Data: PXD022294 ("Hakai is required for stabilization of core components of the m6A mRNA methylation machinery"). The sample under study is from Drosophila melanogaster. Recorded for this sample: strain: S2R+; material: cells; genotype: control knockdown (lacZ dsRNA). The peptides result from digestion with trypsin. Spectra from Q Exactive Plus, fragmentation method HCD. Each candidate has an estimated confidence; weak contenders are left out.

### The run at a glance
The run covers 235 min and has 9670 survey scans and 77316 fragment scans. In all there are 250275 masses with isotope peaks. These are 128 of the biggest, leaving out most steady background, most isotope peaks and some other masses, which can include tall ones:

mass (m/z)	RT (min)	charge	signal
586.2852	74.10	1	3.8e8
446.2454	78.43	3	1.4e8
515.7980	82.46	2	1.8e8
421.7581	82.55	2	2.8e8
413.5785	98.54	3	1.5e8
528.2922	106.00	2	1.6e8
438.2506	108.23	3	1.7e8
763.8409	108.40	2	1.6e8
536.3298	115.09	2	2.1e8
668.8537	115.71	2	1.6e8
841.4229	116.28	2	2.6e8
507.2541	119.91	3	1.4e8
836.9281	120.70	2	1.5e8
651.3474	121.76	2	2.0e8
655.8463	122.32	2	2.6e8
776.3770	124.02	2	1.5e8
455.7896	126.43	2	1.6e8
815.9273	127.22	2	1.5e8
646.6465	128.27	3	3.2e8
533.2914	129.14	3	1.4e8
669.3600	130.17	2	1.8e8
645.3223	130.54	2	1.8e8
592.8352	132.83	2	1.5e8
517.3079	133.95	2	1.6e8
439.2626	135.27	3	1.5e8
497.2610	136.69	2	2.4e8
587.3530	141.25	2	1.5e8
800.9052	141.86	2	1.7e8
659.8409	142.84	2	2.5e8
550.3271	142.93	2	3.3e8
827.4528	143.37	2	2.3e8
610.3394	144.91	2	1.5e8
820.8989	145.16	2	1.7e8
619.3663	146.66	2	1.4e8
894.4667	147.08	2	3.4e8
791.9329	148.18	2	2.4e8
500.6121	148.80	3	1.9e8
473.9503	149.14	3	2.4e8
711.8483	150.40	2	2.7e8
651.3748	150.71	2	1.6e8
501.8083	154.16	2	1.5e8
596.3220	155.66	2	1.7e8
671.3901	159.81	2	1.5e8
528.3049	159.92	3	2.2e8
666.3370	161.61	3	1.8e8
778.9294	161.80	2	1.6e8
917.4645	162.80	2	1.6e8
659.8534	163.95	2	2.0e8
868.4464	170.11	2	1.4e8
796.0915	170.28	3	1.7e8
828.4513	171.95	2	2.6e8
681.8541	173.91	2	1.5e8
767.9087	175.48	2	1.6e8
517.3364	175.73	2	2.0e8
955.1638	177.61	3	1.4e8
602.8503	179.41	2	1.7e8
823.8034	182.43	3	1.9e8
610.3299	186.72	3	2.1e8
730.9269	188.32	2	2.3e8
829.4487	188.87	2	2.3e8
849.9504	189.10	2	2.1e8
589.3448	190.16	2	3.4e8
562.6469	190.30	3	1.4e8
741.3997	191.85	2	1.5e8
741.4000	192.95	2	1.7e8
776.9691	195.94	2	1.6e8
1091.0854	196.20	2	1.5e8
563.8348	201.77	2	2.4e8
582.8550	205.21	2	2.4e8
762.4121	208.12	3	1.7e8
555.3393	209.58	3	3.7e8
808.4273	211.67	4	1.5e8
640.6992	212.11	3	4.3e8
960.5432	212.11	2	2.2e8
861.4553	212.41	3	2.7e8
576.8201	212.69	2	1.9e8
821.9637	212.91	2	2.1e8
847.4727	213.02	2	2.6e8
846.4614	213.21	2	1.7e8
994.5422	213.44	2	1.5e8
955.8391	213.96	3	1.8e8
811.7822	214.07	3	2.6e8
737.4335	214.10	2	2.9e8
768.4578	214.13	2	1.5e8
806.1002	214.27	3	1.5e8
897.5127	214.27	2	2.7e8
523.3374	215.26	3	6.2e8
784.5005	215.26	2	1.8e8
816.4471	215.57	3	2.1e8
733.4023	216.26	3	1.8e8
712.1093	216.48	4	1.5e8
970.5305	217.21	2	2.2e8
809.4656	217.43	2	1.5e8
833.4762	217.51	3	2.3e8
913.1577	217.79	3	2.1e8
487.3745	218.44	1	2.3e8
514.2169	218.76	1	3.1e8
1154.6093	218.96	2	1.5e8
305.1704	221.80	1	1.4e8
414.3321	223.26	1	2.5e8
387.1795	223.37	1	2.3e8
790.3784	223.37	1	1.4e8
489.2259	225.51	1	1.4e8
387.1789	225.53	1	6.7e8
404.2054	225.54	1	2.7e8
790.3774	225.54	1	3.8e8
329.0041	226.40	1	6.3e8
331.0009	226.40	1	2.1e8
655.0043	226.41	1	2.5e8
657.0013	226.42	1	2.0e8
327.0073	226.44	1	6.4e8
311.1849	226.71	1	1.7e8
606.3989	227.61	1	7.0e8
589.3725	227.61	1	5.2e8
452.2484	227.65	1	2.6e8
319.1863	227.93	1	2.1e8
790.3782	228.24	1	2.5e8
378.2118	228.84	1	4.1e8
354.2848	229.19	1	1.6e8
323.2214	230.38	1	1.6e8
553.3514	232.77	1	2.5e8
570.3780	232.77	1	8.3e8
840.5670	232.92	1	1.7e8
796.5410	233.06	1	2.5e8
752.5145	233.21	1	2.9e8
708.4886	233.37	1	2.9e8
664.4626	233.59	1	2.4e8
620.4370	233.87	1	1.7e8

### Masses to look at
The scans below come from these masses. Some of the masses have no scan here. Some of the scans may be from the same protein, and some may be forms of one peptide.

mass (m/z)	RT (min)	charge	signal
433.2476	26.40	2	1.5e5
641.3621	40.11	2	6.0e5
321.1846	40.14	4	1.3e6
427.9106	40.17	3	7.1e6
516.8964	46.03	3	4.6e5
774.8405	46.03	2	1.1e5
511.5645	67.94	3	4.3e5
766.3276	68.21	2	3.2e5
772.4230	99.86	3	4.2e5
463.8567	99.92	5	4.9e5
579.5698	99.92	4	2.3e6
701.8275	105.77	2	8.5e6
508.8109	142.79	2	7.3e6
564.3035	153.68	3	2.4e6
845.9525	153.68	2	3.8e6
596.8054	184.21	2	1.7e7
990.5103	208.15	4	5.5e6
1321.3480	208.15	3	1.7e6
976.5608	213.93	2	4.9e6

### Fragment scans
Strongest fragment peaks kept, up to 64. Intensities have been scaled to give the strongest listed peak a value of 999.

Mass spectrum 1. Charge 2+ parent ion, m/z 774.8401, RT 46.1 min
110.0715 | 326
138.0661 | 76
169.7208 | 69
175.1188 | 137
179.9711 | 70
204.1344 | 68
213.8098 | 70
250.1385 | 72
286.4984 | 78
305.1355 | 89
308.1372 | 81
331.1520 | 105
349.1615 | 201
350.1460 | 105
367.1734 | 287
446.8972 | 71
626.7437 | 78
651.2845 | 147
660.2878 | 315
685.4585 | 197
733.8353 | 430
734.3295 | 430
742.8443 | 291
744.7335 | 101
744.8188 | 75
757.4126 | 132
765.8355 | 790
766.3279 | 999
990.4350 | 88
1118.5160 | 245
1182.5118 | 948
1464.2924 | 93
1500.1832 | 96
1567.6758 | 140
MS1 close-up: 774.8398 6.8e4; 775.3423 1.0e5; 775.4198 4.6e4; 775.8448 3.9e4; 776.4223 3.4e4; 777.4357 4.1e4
Proposed sequence: QTHPQFETM(ox)EER
Estimated confidence: high, 90%
Next best: none in contention
From: 116 kDa U5 small nuclear ribonucleoprotein component (Dmel\CG4849, Q9VAX8)
Labelled peaks: 175.1188 (y1), 1182.5118 (y9), 660.2878 (y10^2+), 367.1734 (b3), 1118.5160 (y9-CH4SO), 651.2845 (y10-H2O^2+), 349.1615 (b3-H2O), 350.1460 (b3-NH3), 742.8443 (precursor-CH4SO^2+), 765.8355 (precursor-H2O^2+), 766.3279 (precursor-NH3^2+), 110.0715 (Imm-H)

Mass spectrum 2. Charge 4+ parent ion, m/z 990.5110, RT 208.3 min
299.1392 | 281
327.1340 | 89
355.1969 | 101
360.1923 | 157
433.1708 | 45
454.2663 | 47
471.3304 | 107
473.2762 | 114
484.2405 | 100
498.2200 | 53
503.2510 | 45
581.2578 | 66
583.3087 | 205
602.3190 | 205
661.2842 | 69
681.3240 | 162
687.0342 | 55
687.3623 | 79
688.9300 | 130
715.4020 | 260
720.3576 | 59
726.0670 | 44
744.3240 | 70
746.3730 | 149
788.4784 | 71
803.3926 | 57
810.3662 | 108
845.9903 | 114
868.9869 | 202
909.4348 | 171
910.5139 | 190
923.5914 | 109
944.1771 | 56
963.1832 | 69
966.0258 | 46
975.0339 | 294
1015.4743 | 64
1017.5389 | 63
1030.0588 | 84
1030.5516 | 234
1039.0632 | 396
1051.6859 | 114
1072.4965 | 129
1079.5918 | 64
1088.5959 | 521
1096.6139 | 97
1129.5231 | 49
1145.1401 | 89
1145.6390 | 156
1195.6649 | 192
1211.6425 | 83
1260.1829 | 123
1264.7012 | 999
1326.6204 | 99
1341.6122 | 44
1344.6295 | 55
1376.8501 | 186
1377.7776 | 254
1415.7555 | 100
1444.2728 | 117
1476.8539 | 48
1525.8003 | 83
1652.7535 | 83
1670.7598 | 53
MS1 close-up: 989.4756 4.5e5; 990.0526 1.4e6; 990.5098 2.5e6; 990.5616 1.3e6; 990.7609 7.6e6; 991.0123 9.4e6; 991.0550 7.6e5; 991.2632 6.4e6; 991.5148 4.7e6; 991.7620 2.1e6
Proposed sequence: YYPSAVEVYGPDVETIVQEEDAQPLDKPLIEPVKK
Estimated confidence: very high, 99%
Next best: none in contention
From: 116 kDa U5 small nuclear ribonucleoprotein component (Dmel\CG4849, Q9VAX8)
Labelled peaks: 471.3304 (y4), 923.5914 (y8), 1051.6859 (y9), 1376.8501 (y12), 688.9300 (y12^2+), 788.4784 (y14^2+), 845.9903 (y15^2+), 910.5139 (y16^2+), 975.0339 (y17^2+), 1039.0632 (y18^2+), 1088.5959 (y19^2+), 726.0670 (y19^3+), 1145.1401 (y20^2+), 1195.6649 (y21^2+), 1260.1829 (y22^2+), 1415.7555 (y25^2+), 944.1771 (y25^3+), 1444.2728 (y26^2+), 963.1832 (y26^3+), 1525.8003 (y27^2+), 1017.5389 (y27^3+), 1211.6425 (y33^3+), 327.1340 (b2), 681.3240 (b6), 810.3662 (b7), 909.4348 (b8), 1072.4965 (b9), 1129.5231 (b10), 1341.6122 (b12), 1670.7598 (b15), 966.0258 (y17-H2O^2+), 1030.0588 (y18-H2O^2+), 1030.5516 (y18-NH3^2+), 1079.5918 (y19-H2O^2+), 1652.7535 (b15-H2O), 299.1392 (a2), 355.1969 (internal-PSAV), 433.1708 (internal-YGPD), 454.2663 (internal-PLDK), 484.2405 (internal-PSAVE), 583.3087 (internal-PSAVEV), 1145.6390 (y20^2+ isotope)

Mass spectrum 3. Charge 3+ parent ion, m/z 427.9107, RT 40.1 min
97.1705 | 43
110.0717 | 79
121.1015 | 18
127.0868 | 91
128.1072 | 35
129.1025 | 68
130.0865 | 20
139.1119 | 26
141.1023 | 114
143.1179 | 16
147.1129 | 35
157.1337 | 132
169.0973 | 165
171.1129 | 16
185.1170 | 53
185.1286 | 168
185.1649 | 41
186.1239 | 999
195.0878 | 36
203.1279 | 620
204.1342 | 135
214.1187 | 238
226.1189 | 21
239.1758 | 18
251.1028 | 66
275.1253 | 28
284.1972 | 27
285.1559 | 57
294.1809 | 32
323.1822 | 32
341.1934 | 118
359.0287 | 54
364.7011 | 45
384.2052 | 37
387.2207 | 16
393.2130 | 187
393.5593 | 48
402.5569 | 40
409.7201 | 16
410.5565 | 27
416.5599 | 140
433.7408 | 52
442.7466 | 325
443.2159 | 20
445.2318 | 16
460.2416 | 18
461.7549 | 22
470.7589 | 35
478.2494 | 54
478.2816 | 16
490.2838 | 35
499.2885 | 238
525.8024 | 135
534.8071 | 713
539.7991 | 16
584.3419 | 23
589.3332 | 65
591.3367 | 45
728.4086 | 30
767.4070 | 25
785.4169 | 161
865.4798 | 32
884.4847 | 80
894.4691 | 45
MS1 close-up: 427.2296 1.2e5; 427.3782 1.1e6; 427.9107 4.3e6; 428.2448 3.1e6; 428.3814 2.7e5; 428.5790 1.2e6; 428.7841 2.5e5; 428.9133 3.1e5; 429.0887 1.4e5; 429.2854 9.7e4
Proposed sequence: NVALVGHLHHGK
Estimated confidence: very high, 99%
Next best: none in contention
From: 116 kDa U5 small nuclear ribonucleoprotein component (Dmel\CG4849, Q9VAX8)
Labelled peaks: 147.1129 (y1), 204.1342 (y2), 341.1934 (y3), 478.2494 (y4), 591.3367 (y5), 364.7011 (y6^2+), 785.4169 (y7), 393.2130 (y7^2+), 884.4847 (y8), 442.7466 (y8^2+), 499.2885 (y9^2+), 534.8071 (y10^2+), 584.3419 (y11^2+), 214.1187 (b2), 285.1559 (b3), 539.7991 (b10^2+), 129.1025 (y1-H2O), 130.0865 (y1-NH3), 323.1822 (y3-H2O), 460.2416 (y4-H2O), 186.1239 (a2), 143.1179 (internal-VA-CO), 157.1337 (internal-AL-CO), 171.1129 (internal-VA), 185.1286 (internal-AL), 195.0878 (internal-GH), 275.1253 (internal-HH), 284.1972 (internal-VAL), 445.2318 (internal-GHLH), 110.0717 (Imm-H)

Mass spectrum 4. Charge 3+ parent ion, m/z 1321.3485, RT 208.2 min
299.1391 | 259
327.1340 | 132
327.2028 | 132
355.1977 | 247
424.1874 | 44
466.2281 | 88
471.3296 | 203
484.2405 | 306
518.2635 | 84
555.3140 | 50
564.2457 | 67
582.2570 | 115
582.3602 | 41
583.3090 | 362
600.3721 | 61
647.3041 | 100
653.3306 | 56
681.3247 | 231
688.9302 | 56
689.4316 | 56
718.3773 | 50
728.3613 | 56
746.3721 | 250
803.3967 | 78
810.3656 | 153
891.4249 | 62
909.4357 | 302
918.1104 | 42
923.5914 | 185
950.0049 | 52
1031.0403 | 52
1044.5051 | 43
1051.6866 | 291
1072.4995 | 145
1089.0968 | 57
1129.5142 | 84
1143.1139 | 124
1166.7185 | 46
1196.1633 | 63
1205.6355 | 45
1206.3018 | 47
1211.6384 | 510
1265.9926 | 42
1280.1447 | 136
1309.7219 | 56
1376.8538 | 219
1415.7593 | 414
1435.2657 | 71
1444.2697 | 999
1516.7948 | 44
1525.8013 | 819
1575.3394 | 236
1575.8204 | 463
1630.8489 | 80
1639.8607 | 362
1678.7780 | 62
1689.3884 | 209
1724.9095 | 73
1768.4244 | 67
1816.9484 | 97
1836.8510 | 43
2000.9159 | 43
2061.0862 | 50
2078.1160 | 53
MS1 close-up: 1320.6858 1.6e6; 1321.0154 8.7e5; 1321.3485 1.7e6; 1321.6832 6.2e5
Proposed sequence: YYPSAVEVYGPDVETIVQEEDAQPLDKPLIEPVKK at M+3
Estimated confidence: high, 90%
Next best: none in contention
From: 116 kDa U5 small nuclear ribonucleoprotein component (Dmel\CG4849, Q9VAX8)
Labelled peaks: 471.3296 (y4), 600.3721 (y5), 923.5914 (y8), 1051.6866 (y9), 1166.7185 (y10), 1376.8538 (y12), 688.9302 (y12^2+), 1309.7219 (y23^2+), 1415.7593 (y25^2+), 1444.2697 (y26^2+), 1525.8013 (y27^2+), 1575.3394 (y28^2+), 1639.8607 (y29^2+), 1689.3884 (y30^2+), 1724.9095 (y31^2+), 1768.4244 (y32^2+), 1816.9484 (y33^2+), 1211.6384 (y33^3+), 1265.9926 (y34^3+), 327.1340 (b2), 424.1874 (b3), 582.2570 (b5), 681.3247 (b6), 810.3656 (b7), 909.4357 (b8), 1072.4995 (b9), 1129.5142 (b10), 582.3602 (y5-H2O), 1435.2657 (y26-H2O^2+), 1516.7948 (y27-H2O^2+), 1630.8489 (y29-H2O^2+), 564.2457 (b5-H2O), 891.4249 (b8-H2O), 299.1391 (a2), 653.3306 (a6), 1044.5051 (a9), 355.1977 (internal-PSAV), 484.2405 (internal-PSAVE), 583.3090 (internal-PSAVEV), 689.4316 (y12^2+ isotope)

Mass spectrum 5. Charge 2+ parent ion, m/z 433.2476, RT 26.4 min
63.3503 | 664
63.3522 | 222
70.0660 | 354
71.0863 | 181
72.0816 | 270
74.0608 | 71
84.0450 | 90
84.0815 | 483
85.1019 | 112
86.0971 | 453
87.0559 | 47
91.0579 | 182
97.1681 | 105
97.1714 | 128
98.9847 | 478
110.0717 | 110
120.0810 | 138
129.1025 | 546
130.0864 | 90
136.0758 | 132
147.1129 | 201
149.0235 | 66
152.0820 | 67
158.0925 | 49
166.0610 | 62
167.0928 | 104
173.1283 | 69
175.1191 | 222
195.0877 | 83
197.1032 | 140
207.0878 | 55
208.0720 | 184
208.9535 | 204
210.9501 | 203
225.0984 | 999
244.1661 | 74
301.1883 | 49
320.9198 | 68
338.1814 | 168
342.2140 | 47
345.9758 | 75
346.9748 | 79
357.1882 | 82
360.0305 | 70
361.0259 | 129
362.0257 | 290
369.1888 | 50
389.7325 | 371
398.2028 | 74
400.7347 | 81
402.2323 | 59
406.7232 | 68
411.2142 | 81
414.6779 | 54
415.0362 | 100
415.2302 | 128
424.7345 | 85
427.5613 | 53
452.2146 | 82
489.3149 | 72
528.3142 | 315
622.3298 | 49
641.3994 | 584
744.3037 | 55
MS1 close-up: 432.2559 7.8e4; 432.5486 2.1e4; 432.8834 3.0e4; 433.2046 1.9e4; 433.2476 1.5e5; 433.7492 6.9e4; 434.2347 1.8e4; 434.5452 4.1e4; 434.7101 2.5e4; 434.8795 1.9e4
Proposed sequence: SHILNGPK
Estimated confidence: very high, 99%
Next best: none in contention
From: Zinc finger protein hangover (hang, Q9VXG1)
Labelled peaks: 147.1129 (y1), 244.1661 (y2), 301.1883 (y3), 415.2302 (y4), 528.3142 (y5), 641.3994 (y6), 389.7325 (y7^2+), 225.0984 (b2), 338.1814 (b3), 622.3298 (b6), 129.1025 (y1-H2O), 130.0864 (y1-NH3), 398.2028 (y4-NH3), 207.0878 (b2-H2O), 197.1032 (a2), 424.7345 (precursor-NH3^2+), 70.0660 (Imm-P), 84.0815 (Imm-K-NH3), 86.0971 (Imm-L/I), 87.0559 (Imm-N), 110.0717 (Imm-H)

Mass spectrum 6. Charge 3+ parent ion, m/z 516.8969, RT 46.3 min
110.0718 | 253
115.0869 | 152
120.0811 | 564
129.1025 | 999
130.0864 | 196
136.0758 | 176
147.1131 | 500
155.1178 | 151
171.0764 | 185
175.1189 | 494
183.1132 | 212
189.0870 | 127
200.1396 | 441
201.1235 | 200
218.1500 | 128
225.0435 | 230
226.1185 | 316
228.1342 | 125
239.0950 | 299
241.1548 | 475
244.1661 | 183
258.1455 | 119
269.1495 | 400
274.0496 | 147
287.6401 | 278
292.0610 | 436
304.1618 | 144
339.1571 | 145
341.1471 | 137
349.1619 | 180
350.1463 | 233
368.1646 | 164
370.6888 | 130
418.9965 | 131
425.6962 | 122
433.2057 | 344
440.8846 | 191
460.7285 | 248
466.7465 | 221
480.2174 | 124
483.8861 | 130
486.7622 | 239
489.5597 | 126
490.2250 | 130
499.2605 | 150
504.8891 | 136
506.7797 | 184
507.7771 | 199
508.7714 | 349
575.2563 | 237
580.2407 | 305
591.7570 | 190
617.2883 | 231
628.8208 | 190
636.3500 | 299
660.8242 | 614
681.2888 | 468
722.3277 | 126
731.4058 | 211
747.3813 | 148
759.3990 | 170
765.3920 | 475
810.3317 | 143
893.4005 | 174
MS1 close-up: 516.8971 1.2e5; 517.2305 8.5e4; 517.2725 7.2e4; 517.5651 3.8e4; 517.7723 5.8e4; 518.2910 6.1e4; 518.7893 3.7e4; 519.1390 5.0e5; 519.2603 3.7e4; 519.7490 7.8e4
Proposed sequence: QTHPQFETM(ox)EER
Estimated confidence: very high, 99%
Next best: none in contention
From: 116 kDa U5 small nuclear ribonucleoprotein component (Dmel\CG4849, Q9VAX8)
Labelled peaks: 175.1189 (y1), 304.1618 (y2), 433.2057 (y3), 580.2407 (y4), 681.2888 (y5), 341.1471 (y5^2+), 810.3317 (y6), 591.7570 (y9^2+), 617.2883 (y5-CH4SO), 893.4005 (y7-CH4SO), 349.1619 (b3-H2O), 350.1463 (b3-NH3), 575.2563 (b5-NH3), 287.6401 (b5-H2O^2+), 722.3277 (b6-NH3), 425.6962 (b7-H2O^2+), 110.0718 (Imm-H), 120.0811 (Imm-F)

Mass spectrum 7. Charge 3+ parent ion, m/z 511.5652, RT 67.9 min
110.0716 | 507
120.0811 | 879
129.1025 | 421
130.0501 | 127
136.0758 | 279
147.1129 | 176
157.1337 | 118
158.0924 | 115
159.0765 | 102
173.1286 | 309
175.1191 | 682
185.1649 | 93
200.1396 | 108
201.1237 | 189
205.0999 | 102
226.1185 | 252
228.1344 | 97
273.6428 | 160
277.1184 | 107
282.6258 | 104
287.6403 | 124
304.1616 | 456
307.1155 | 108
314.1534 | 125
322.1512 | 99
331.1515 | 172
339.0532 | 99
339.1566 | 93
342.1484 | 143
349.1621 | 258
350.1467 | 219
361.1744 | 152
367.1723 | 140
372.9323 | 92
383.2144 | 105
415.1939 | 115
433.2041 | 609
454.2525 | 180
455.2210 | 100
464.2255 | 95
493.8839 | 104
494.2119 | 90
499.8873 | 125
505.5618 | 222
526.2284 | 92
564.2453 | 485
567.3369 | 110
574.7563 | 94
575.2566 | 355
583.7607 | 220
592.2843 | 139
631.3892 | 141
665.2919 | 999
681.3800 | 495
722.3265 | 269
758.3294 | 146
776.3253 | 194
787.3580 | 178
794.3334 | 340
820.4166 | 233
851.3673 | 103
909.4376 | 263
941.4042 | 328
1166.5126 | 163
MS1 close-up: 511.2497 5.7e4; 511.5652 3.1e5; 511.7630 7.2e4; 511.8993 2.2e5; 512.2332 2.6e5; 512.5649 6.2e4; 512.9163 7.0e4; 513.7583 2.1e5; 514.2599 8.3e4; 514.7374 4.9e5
Compared with scan 1, this peptide measures about 15.99 Da lighter. Shared peaks include that scan's b3 and y1. Moved by the same mass: that scan's y9 to 1166.5126.
Proposed sequence: QTHPQFETMEER
Estimated confidence: very high, 99%
Next best: none in contention
From: 116 kDa U5 small nuclear ribonucleoprotein component (Dmel\CG4849, Q9VAX8)
Labelled peaks: 175.1191 (y1), 304.1616 (y2), 433.2041 (y3), 564.2453 (y4), 282.6258 (y4^2+), 665.2919 (y5), 794.3334 (y6), 941.4042 (y7), 1166.5126 (y9), 583.7607 (y9^2+), 367.1723 (b3), 464.2255 (b4), 592.2843 (b5), 158.0924 (y1-NH3), 415.1939 (y3-H2O), 776.3253 (y6-H2O), 526.2284 (y8-H2O^2+), 574.7563 (y9-H2O^2+), 349.1621 (b3-H2O), 350.1467 (b3-NH3), 575.2566 (b5-NH3), 287.6403 (b5-H2O^2+), 722.3265 (b6-NH3), 361.1744 (b6-H2O^2+), 851.3673 (b7-NH3), 505.5618 (precursor-H2O^3+), 226.1185 (internal-PQ), 277.1184 (internal-FE), 110.0716 (Imm-H), 120.0811 (Imm-F)

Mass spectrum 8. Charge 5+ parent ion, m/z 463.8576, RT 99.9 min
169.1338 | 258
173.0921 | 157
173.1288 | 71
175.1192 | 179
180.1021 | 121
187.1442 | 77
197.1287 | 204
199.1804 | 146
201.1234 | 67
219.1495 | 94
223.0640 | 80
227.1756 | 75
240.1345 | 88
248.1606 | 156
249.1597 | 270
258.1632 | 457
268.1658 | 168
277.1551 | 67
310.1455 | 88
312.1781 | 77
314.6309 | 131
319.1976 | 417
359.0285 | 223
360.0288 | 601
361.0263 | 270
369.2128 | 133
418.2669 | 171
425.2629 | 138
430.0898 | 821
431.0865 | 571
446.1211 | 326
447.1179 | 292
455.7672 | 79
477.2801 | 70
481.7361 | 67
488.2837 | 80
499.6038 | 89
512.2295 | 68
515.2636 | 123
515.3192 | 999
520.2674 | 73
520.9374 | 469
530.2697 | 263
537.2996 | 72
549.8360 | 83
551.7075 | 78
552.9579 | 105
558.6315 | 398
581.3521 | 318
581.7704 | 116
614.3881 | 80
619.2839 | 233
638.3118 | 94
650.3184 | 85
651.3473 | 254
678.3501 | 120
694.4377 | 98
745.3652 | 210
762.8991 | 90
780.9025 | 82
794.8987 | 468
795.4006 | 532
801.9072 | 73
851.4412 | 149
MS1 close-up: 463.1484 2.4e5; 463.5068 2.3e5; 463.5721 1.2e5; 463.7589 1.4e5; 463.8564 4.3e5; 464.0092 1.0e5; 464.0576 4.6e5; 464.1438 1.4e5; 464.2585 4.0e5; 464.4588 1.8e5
Proposed sequence: LM(ox)NHINNHLKEEVIVPVATK
Estimated confidence: high, 90%
Next best: none in contention
From: Zinc finger protein hangover (hang, Q9VXG1)
Labelled peaks: 248.1606 (y2), 319.1976 (y3), 418.2669 (y4), 515.3192 (y5), 258.1632 (y5^2+), 614.3881 (y6), 512.2295 (b4), 745.3652 (b12^2+), 794.8987 (b13^2+), 530.2697 (b13^3+), 851.4412 (b14^2+), 201.1234 (y4-NH3^2+), 249.1597 (y5-H2O^2+), 197.1287 (b2-CH4SO), 268.1658 (internal-PVA), 369.2128 (internal-PVAT), 795.4006 (b13^2+ isotope)

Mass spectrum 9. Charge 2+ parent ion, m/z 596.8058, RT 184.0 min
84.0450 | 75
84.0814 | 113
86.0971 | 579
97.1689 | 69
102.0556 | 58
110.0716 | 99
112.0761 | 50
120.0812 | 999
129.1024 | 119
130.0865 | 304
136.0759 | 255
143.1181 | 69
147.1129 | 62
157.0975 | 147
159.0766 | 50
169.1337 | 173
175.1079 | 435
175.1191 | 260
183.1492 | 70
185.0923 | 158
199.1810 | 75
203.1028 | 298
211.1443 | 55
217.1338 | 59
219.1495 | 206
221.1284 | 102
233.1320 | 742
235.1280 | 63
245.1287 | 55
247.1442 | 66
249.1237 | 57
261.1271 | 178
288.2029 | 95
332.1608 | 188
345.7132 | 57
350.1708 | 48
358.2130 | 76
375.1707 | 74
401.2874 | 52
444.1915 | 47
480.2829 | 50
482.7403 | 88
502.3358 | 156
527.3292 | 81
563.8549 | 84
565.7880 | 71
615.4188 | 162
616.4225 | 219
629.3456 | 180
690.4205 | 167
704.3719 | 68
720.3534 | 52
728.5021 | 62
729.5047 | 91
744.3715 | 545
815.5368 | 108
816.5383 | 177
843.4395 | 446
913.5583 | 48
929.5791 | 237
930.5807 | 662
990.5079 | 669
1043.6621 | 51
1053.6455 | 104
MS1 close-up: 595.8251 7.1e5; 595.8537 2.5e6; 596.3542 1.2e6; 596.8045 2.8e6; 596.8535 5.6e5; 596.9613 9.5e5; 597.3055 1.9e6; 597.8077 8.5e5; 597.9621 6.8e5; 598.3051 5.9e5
Proposed sequence: TTFVDC(nem)LIR
Estimated confidence: very high, 99%
Next best: none in contention
From: 116 kDa U5 small nuclear ribonucleoprotein component (Dmel\CG4849, Q9VAX8)
Labelled peaks: 175.1191 (y1), 288.2029 (y2), 401.2874 (y3), 629.3456 (y4), 744.3715 (y5), 843.4395 (y6), 990.5079 (y7), 203.1028 (b2), 350.1708 (b3), 185.0923 (b2-H2O), 332.1608 (b3-H2O), 175.1079 (a2), 219.1495 (internal-FV-CO), 221.1284 (internal-TF-CO), 247.1442 (internal-FV), 249.1237 (internal-TF), 86.0971 (Imm-L/I), 120.0812 (Imm-F)
Probably mixed in: M(ox)INSLITLLR, charge 2, m/z 595.35; its peaks: 261.1271 (b2), 375.1707 (b3), 502.3358 (y4), 615.4188 (y5), 728.5021 (y6), 815.5368 (y7), 929.5791 (y8)

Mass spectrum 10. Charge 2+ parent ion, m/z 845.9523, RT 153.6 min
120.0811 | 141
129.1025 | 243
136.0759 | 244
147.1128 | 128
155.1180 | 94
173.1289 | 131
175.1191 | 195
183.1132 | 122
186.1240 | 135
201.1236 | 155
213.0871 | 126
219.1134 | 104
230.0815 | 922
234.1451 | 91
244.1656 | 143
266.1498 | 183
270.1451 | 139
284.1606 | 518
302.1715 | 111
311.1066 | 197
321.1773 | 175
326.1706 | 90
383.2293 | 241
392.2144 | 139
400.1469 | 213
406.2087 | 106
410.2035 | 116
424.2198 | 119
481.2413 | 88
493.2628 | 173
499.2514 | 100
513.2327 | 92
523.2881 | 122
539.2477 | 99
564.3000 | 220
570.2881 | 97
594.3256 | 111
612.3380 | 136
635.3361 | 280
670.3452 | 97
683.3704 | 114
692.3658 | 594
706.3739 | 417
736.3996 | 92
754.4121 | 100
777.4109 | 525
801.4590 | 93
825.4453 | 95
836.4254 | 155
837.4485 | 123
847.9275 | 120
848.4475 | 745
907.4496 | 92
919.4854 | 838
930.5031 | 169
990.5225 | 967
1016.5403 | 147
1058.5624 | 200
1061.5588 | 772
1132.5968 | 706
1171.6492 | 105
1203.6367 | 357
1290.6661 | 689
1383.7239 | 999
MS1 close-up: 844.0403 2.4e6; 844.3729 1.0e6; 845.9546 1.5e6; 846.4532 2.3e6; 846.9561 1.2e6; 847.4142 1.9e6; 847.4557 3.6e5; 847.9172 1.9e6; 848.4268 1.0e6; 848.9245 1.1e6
Proposed sequence: LSTVSAAAAAAAAAATASSK
Estimated confidence: very high, 99%
Next best: none in contention
From: Zinc finger protein hangover (hang, Q9VXG1)
Labelled peaks: 147.1128 (y1), 234.1451 (y2), 321.1773 (y3), 392.2144 (y4), 493.2628 (y5), 564.3000 (y6), 635.3361 (y7), 706.3739 (y8), 777.4109 (y9), 848.4475 (y10), 919.4854 (y11), 990.5225 (y12), 1061.5588 (y13), 1132.5968 (y14), 1203.6367 (y15), 1290.6661 (y16), 201.1236 (b2), 302.1715 (b3), 129.1025 (y1-H2O), 183.1132 (b2-H2O), 284.1606 (b3-H2O), 383.2293 (b4-H2O), 612.3380 (b7-H2O), 683.3704 (b8-H2O), 754.4121 (b9-H2O), 825.4453 (b10-H2O), 173.1289 (a2)

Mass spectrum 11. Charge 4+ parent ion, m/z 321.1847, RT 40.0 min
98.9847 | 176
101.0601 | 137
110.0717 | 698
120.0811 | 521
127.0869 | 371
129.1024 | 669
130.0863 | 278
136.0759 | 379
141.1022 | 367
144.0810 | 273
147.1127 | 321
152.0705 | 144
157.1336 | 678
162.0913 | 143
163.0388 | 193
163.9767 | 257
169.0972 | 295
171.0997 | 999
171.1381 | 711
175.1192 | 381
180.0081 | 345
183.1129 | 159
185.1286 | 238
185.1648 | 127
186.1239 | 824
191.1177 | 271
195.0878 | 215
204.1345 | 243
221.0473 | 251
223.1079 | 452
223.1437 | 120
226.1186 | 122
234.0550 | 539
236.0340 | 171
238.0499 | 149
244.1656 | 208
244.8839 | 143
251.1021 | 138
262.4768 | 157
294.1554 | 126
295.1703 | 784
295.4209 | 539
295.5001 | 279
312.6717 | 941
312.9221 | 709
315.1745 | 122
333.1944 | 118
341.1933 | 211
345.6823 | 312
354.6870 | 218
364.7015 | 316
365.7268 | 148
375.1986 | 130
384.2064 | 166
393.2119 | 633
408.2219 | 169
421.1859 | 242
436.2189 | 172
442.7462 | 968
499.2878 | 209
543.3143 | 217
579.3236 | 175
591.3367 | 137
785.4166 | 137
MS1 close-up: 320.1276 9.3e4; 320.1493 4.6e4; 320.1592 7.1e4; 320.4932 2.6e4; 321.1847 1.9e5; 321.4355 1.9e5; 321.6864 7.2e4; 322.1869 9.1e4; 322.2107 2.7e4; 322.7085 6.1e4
The same neutral mass as scan 3, in a different charge state and at about the same time. The peaks in common include that scan's y2, y3, y5, y6^2+, y7, y7^2+, y8^2+ and y9^2+.
Proposed sequence: NVALVGHLHHGK
Estimated confidence: very high, 99%
Next best: none in contention
From: 116 kDa U5 small nuclear ribonucleoprotein component (Dmel\CG4849, Q9VAX8)
Labelled peaks: 147.1127 (y1), 204.1345 (y2), 341.1933 (y3), 171.0997 (y3^2+), 591.3367 (y5), 364.7015 (y6^2+), 785.4166 (y7), 393.2119 (y7^2+), 262.4768 (y7^3+), 442.7462 (y8^2+), 295.5001 (y8^3+), 499.2878 (y9^2+), 333.1944 (y9^3+), 129.1024 (y1-H2O), 130.0863 (y1-NH3), 186.1239 (a2), 294.1554 (internal-VGH), 110.0717 (Imm-H)

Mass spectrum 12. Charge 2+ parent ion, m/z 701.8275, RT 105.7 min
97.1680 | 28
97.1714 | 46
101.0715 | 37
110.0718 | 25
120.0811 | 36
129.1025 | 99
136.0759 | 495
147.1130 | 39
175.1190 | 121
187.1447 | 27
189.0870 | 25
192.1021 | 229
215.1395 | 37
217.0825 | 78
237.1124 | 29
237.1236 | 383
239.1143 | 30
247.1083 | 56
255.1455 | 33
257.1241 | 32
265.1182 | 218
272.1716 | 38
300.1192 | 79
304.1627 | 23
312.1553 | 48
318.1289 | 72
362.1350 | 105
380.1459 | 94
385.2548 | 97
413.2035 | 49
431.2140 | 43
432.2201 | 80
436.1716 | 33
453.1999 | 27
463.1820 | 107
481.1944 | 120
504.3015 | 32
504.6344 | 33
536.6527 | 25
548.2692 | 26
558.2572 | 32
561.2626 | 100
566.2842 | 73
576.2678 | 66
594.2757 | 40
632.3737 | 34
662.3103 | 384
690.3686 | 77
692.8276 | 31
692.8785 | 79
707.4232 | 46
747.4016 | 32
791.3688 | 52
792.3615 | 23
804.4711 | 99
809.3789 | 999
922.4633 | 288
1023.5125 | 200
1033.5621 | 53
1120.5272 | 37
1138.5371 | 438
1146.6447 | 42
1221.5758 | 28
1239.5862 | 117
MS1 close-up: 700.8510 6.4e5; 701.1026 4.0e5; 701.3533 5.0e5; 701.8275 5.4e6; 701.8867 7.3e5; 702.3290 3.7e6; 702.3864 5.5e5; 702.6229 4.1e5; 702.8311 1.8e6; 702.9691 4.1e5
Proposed sequence: YTDTLFTEQER
Estimated confidence: very high, 99%
Next best: none in contention
From: 116 kDa U5 small nuclear ribonucleoprotein component (Dmel\CG4849, Q9VAX8)
Labelled peaks: 175.1190 (y1), 304.1627 (y2), 432.2201 (y3), 561.2626 (y4), 662.3103 (y5), 809.3789 (y6), 922.4633 (y7), 1023.5125 (y8), 1138.5371 (y9), 1239.5862 (y10), 265.1182 (b2), 380.1459 (b3), 481.1944 (b4), 594.2757 (b5), 791.3688 (y6-H2O), 1120.5272 (y9-H2O), 1221.5758 (y10-H2O), 247.1083 (b2-H2O), 362.1350 (b3-H2O), 463.1820 (b4-H2O), 576.2678 (b5-H2O), 237.1236 (a2), 453.1999 (a4), 566.2842 (a5), 692.8276 (precursor-H2O^2+), 187.1447 (internal-TL-CO), 189.0870 (internal-TD-CO), 215.1395 (internal-TL), 217.0825 (internal-TD), 300.1192 (internal-TDT-H2O), 318.1289 (internal-TDT), 431.2140 (internal-TDTL), 101.0715 (Imm-Q), 120.0811 (Imm-F), 136.0759 (Imm-Y)

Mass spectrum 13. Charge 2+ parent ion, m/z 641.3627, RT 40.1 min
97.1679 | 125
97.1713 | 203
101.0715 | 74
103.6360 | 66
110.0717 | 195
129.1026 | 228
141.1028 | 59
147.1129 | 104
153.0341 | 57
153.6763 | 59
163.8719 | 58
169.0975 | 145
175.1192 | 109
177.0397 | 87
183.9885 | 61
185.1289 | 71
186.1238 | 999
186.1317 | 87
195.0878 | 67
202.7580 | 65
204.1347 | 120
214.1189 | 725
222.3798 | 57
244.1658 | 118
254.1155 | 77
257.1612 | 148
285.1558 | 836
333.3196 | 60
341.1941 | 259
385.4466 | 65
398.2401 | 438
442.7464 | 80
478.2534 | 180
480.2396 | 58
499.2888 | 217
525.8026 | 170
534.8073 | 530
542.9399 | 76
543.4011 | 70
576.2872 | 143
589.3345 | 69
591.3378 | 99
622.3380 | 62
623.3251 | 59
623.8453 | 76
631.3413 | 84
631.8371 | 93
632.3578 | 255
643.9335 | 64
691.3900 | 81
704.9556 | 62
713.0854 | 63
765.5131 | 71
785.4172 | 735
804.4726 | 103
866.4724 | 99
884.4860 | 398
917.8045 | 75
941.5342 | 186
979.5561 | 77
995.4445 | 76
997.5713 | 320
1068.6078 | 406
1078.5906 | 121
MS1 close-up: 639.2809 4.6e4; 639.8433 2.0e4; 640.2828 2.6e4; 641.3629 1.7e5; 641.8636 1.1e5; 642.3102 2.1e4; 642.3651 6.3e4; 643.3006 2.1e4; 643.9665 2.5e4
The same neutral mass as scan 3, in a different charge state and at about the same time. The peaks in common include scan 3's y3, y4, y5, y7, y8, y8^2+, y9^2+ and y10^2+.
Proposed sequence: NVALVGHLHHGK
Estimated confidence: very high, 99%
Next best: none in contention
From: 116 kDa U5 small nuclear ribonucleoprotein component (Dmel\CG4849, Q9VAX8)
Labelled peaks: 147.1129 (y1), 204.1347 (y2), 341.1941 (y3), 478.2534 (y4), 591.3378 (y5), 785.4172 (y7), 884.4860 (y8), 442.7464 (y8^2+), 997.5713 (y9), 499.2888 (y9^2+), 1068.6078 (y10), 534.8073 (y10^2+), 214.1189 (b2), 285.1558 (b3), 398.2401 (b4), 691.3900 (b7), 804.4726 (b8), 941.5342 (b9), 1078.5906 (b10), 129.1026 (y1-H2O), 186.1238 (a2), 257.1612 (a3), 632.3578 (precursor-H2O^2+), 185.1289 (internal-AL), 195.0878 (internal-GH), 110.0717 (Imm-H)

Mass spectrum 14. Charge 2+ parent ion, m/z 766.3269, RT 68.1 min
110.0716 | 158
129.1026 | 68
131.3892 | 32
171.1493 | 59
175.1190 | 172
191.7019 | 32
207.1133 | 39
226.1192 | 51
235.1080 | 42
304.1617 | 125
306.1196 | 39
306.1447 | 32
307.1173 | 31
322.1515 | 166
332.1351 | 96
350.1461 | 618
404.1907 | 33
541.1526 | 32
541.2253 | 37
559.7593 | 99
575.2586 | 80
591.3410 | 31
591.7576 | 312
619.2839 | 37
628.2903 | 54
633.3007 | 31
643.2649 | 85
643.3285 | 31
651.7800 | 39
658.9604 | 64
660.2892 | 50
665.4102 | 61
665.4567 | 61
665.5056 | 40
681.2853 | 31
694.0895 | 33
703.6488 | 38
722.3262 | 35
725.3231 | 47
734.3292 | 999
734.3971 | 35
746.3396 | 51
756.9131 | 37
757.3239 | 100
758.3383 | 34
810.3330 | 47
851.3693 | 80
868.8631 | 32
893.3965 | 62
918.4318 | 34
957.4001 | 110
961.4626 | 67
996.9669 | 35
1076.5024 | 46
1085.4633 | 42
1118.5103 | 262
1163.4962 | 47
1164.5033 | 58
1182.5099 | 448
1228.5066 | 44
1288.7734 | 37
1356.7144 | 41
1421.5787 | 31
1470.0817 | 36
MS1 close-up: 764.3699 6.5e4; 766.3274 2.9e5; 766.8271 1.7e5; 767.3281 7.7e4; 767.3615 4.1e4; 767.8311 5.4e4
Compared with scan 1, this peptide measures about 17.03 Da lighter. Shared peaks include scan 1's y1, y9 and y10^2+. Moved by the same mass: scan 1's b3 to 350.1461.
Proposed sequence: (pyro)-QTHPQFETM(ox)EER
Estimated confidence: very high, 99%
Next best: none in contention
From: 116 kDa U5 small nuclear ribonucleoprotein component (Dmel\CG4849, Q9VAX8)
Labelled peaks: 175.1190 (y1), 304.1617 (y2), 681.2853 (y5), 810.3330 (y6), 957.4001 (y7), 1085.4633 (y8), 1182.5099 (y9), 591.7576 (y9^2+), 660.2892 (y10^2+), 350.1461 (b3), 575.2586 (b5), 722.3262 (b6), 851.3693 (b7), 893.3965 (y7-CH4SO), 1118.5103 (y9-CH4SO), 1164.5033 (y9-H2O), 559.7593 (y9-CH4SO^2+), 628.2903 (y10-CH4SO^2+), 651.7800 (y10-NH3^2+), 332.1351 (b3-H2O), 541.2253 (b9-H2O^2+), 322.1515 (a3), 734.3292 (precursor-CH4SO^2+), 757.3239 (precursor-H2O^2+), 226.1192 (internal-PQ), 110.0716 (Imm-H)

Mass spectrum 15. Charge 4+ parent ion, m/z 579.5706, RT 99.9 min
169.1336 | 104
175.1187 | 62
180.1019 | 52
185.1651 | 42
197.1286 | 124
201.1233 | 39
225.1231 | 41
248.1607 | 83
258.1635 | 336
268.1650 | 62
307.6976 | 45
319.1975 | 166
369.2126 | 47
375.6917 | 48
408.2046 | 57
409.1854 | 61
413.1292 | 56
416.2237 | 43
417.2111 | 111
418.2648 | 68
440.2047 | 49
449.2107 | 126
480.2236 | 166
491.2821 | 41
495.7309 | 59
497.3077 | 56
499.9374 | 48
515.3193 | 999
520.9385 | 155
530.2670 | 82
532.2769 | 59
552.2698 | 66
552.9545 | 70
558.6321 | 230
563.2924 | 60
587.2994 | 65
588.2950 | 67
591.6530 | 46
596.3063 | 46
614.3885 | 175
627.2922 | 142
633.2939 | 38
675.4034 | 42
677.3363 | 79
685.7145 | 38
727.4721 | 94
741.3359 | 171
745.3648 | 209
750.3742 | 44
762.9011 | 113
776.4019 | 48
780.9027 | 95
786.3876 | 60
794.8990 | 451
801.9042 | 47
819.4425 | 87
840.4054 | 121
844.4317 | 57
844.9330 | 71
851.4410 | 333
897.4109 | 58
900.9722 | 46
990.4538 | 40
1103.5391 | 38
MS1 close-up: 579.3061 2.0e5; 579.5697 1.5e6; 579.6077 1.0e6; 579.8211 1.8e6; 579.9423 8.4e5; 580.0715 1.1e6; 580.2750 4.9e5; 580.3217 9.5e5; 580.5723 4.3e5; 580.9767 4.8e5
Same neutral mass as scan 8, at another charge and at about the same time. Recurring here: that scan's b13^3+, b14^2+, y2, y3, y4, y5, y5^2+ and y6.
Proposed sequence: LM(ox)NHINNHLKEEVIVPVATK
Estimated confidence: very high, 99%
Next best: none in contention
From: Zinc finger protein hangover (hang, Q9VXG1)
Labelled peaks: 248.1607 (y2), 319.1975 (y3), 418.2648 (y4), 515.3193 (y5), 258.1635 (y5^2+), 614.3885 (y6), 307.6976 (y6^2+), 727.4721 (y7), 685.7145 (y18^3+), 990.4538 (b8), 495.7309 (b8^2+), 1103.5391 (b9), 552.2698 (b9^2+), 745.3648 (b12^2+), 794.8990 (b13^2+), 530.2670 (b13^3+), 851.4410 (b14^2+), 900.9722 (b15^2+), 201.1233 (y4-NH3^2+), 497.3077 (y5-H2O), 197.1286 (b2-CH4SO), 786.3876 (b13-NH3^2+), 268.1650 (internal-PVA), 369.2126 (internal-PVAT)

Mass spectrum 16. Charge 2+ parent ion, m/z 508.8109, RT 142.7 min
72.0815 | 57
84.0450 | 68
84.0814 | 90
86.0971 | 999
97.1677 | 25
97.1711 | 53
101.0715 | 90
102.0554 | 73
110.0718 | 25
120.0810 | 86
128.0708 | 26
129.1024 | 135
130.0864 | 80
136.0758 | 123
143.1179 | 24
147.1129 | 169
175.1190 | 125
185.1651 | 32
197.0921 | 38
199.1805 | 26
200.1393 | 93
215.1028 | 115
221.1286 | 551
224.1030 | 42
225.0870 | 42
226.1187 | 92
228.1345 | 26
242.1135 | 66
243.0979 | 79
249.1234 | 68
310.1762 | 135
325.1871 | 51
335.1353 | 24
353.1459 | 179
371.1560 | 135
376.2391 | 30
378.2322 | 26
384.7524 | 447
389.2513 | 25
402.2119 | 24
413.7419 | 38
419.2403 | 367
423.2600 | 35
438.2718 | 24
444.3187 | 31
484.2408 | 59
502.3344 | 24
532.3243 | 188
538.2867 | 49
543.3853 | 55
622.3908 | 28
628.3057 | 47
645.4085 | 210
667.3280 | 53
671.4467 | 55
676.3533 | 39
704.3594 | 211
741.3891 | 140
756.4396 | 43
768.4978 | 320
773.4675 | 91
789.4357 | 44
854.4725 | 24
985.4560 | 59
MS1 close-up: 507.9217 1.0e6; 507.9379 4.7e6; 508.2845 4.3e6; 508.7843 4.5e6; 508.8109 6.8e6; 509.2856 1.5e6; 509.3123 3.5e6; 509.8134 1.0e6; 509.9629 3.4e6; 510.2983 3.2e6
Proposed sequence: TFPQVIALK
Estimated confidence: very high, 99%
Next best: none in contention
From: Zinc finger protein hangover (hang, Q9VXG1)
Labelled peaks: 147.1129 (y1), 444.3187 (y4), 543.3853 (y5), 671.4467 (y6), 768.4978 (y7), 384.7524 (y7^2+), 249.1234 (b2), 129.1024 (y1-H2O), 130.0864 (y1-NH3), 376.2391 (y7-NH3^2+), 221.1286 (a2), 200.1393 (internal-QV-CO), 226.1187 (internal-PQ), 228.1345 (internal-QV), 325.1871 (internal-PQV), 438.2718 (internal-PQVI), 622.3908 (internal-PQVIAL), 72.0815 (Imm-V), 84.0450 (Imm-Q-NH3), 84.0814 (Imm-K-NH3), 86.0971 (Imm-L/I), 101.0715 (Imm-Q), 120.0810 (Imm-F)

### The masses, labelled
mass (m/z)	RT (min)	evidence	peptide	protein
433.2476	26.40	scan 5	SHILNGPK	hang
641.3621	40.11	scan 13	NVALVGHLHHGK	116 kDa U5 small nuclear ribonucleoprotein component (Q9VAX8)
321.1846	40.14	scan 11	NVALVGHLHHGK	116 kDa U5 small nuclear ribonucleoprotein component (Q9VAX8)
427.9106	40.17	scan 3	NVALVGHLHHGK	116 kDa U5 small nuclear ribonucleoprotein component (Q9VAX8)
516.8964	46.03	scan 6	QTHPQFETM(ox)EER	116 kDa U5 small nuclear ribonucleoprotein component (Q9VAX8)
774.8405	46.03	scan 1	QTHPQFETM(ox)EER	116 kDa U5 small nuclear ribonucleoprotein component (Q9VAX8)
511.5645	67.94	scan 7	QTHPQFETMEER	116 kDa U5 small nuclear ribonucleoprotein component (Q9VAX8)
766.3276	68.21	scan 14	(pyro)-QTHPQFETM(ox)EER	116 kDa U5 small nuclear ribonucleoprotein component (Q9VAX8)
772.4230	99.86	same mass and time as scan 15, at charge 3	LM(ox)NHINNHLKEEVIVPVATK	hang
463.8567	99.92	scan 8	LM(ox)NHINNHLKEEVIVPVATK	hang
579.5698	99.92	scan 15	LM(ox)NHINNHLKEEVIVPVATK	hang
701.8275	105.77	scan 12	YTDTLFTEQER	116 kDa U5 small nuclear ribonucleoprotein component (Q9VAX8)
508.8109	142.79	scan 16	TFPQVIALK	hang
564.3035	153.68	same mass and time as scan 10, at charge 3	LSTVSAAAAAAAAAATASSK	hang
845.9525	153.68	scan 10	LSTVSAAAAAAAAAATASSK	hang
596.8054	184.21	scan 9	TTFVDC(nem)LIR	116 kDa U5 small nuclear ribonucleoprotein component (Q9VAX8)
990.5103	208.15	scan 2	YYPSAVEVYGPDVETIVQEEDAQPLDKPLIEPVKK	116 kDa U5 small nuclear ribonucleoprotein component (Q9VAX8)
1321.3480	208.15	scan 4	YYPSAVEVYGPDVETIVQEEDAQPLDKPLIEPVKK at M+3	116 kDa U5 small nuclear ribonucleoprotein component (Q9VAX8)
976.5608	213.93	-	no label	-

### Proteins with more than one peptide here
- Scans 1, 2, 3, 4, 6, 7, 9, 11, 12, 13 and 14: 5 peptides of 116 kDa U5 small nuclear ribonucleoprotein component (Dmel\CG4849, Q9VAX8). These scans cover residues 67-101, 133-165 and 169-179 of its 975 residues.
- Scans 5, 8, 10, 15 and 16: 4 peptides of Zinc finger protein hangover (hang, Q9VXG1). These scans cover residues 1383-1391, 1567-1586 and 1894-1921 of its 1959 residues.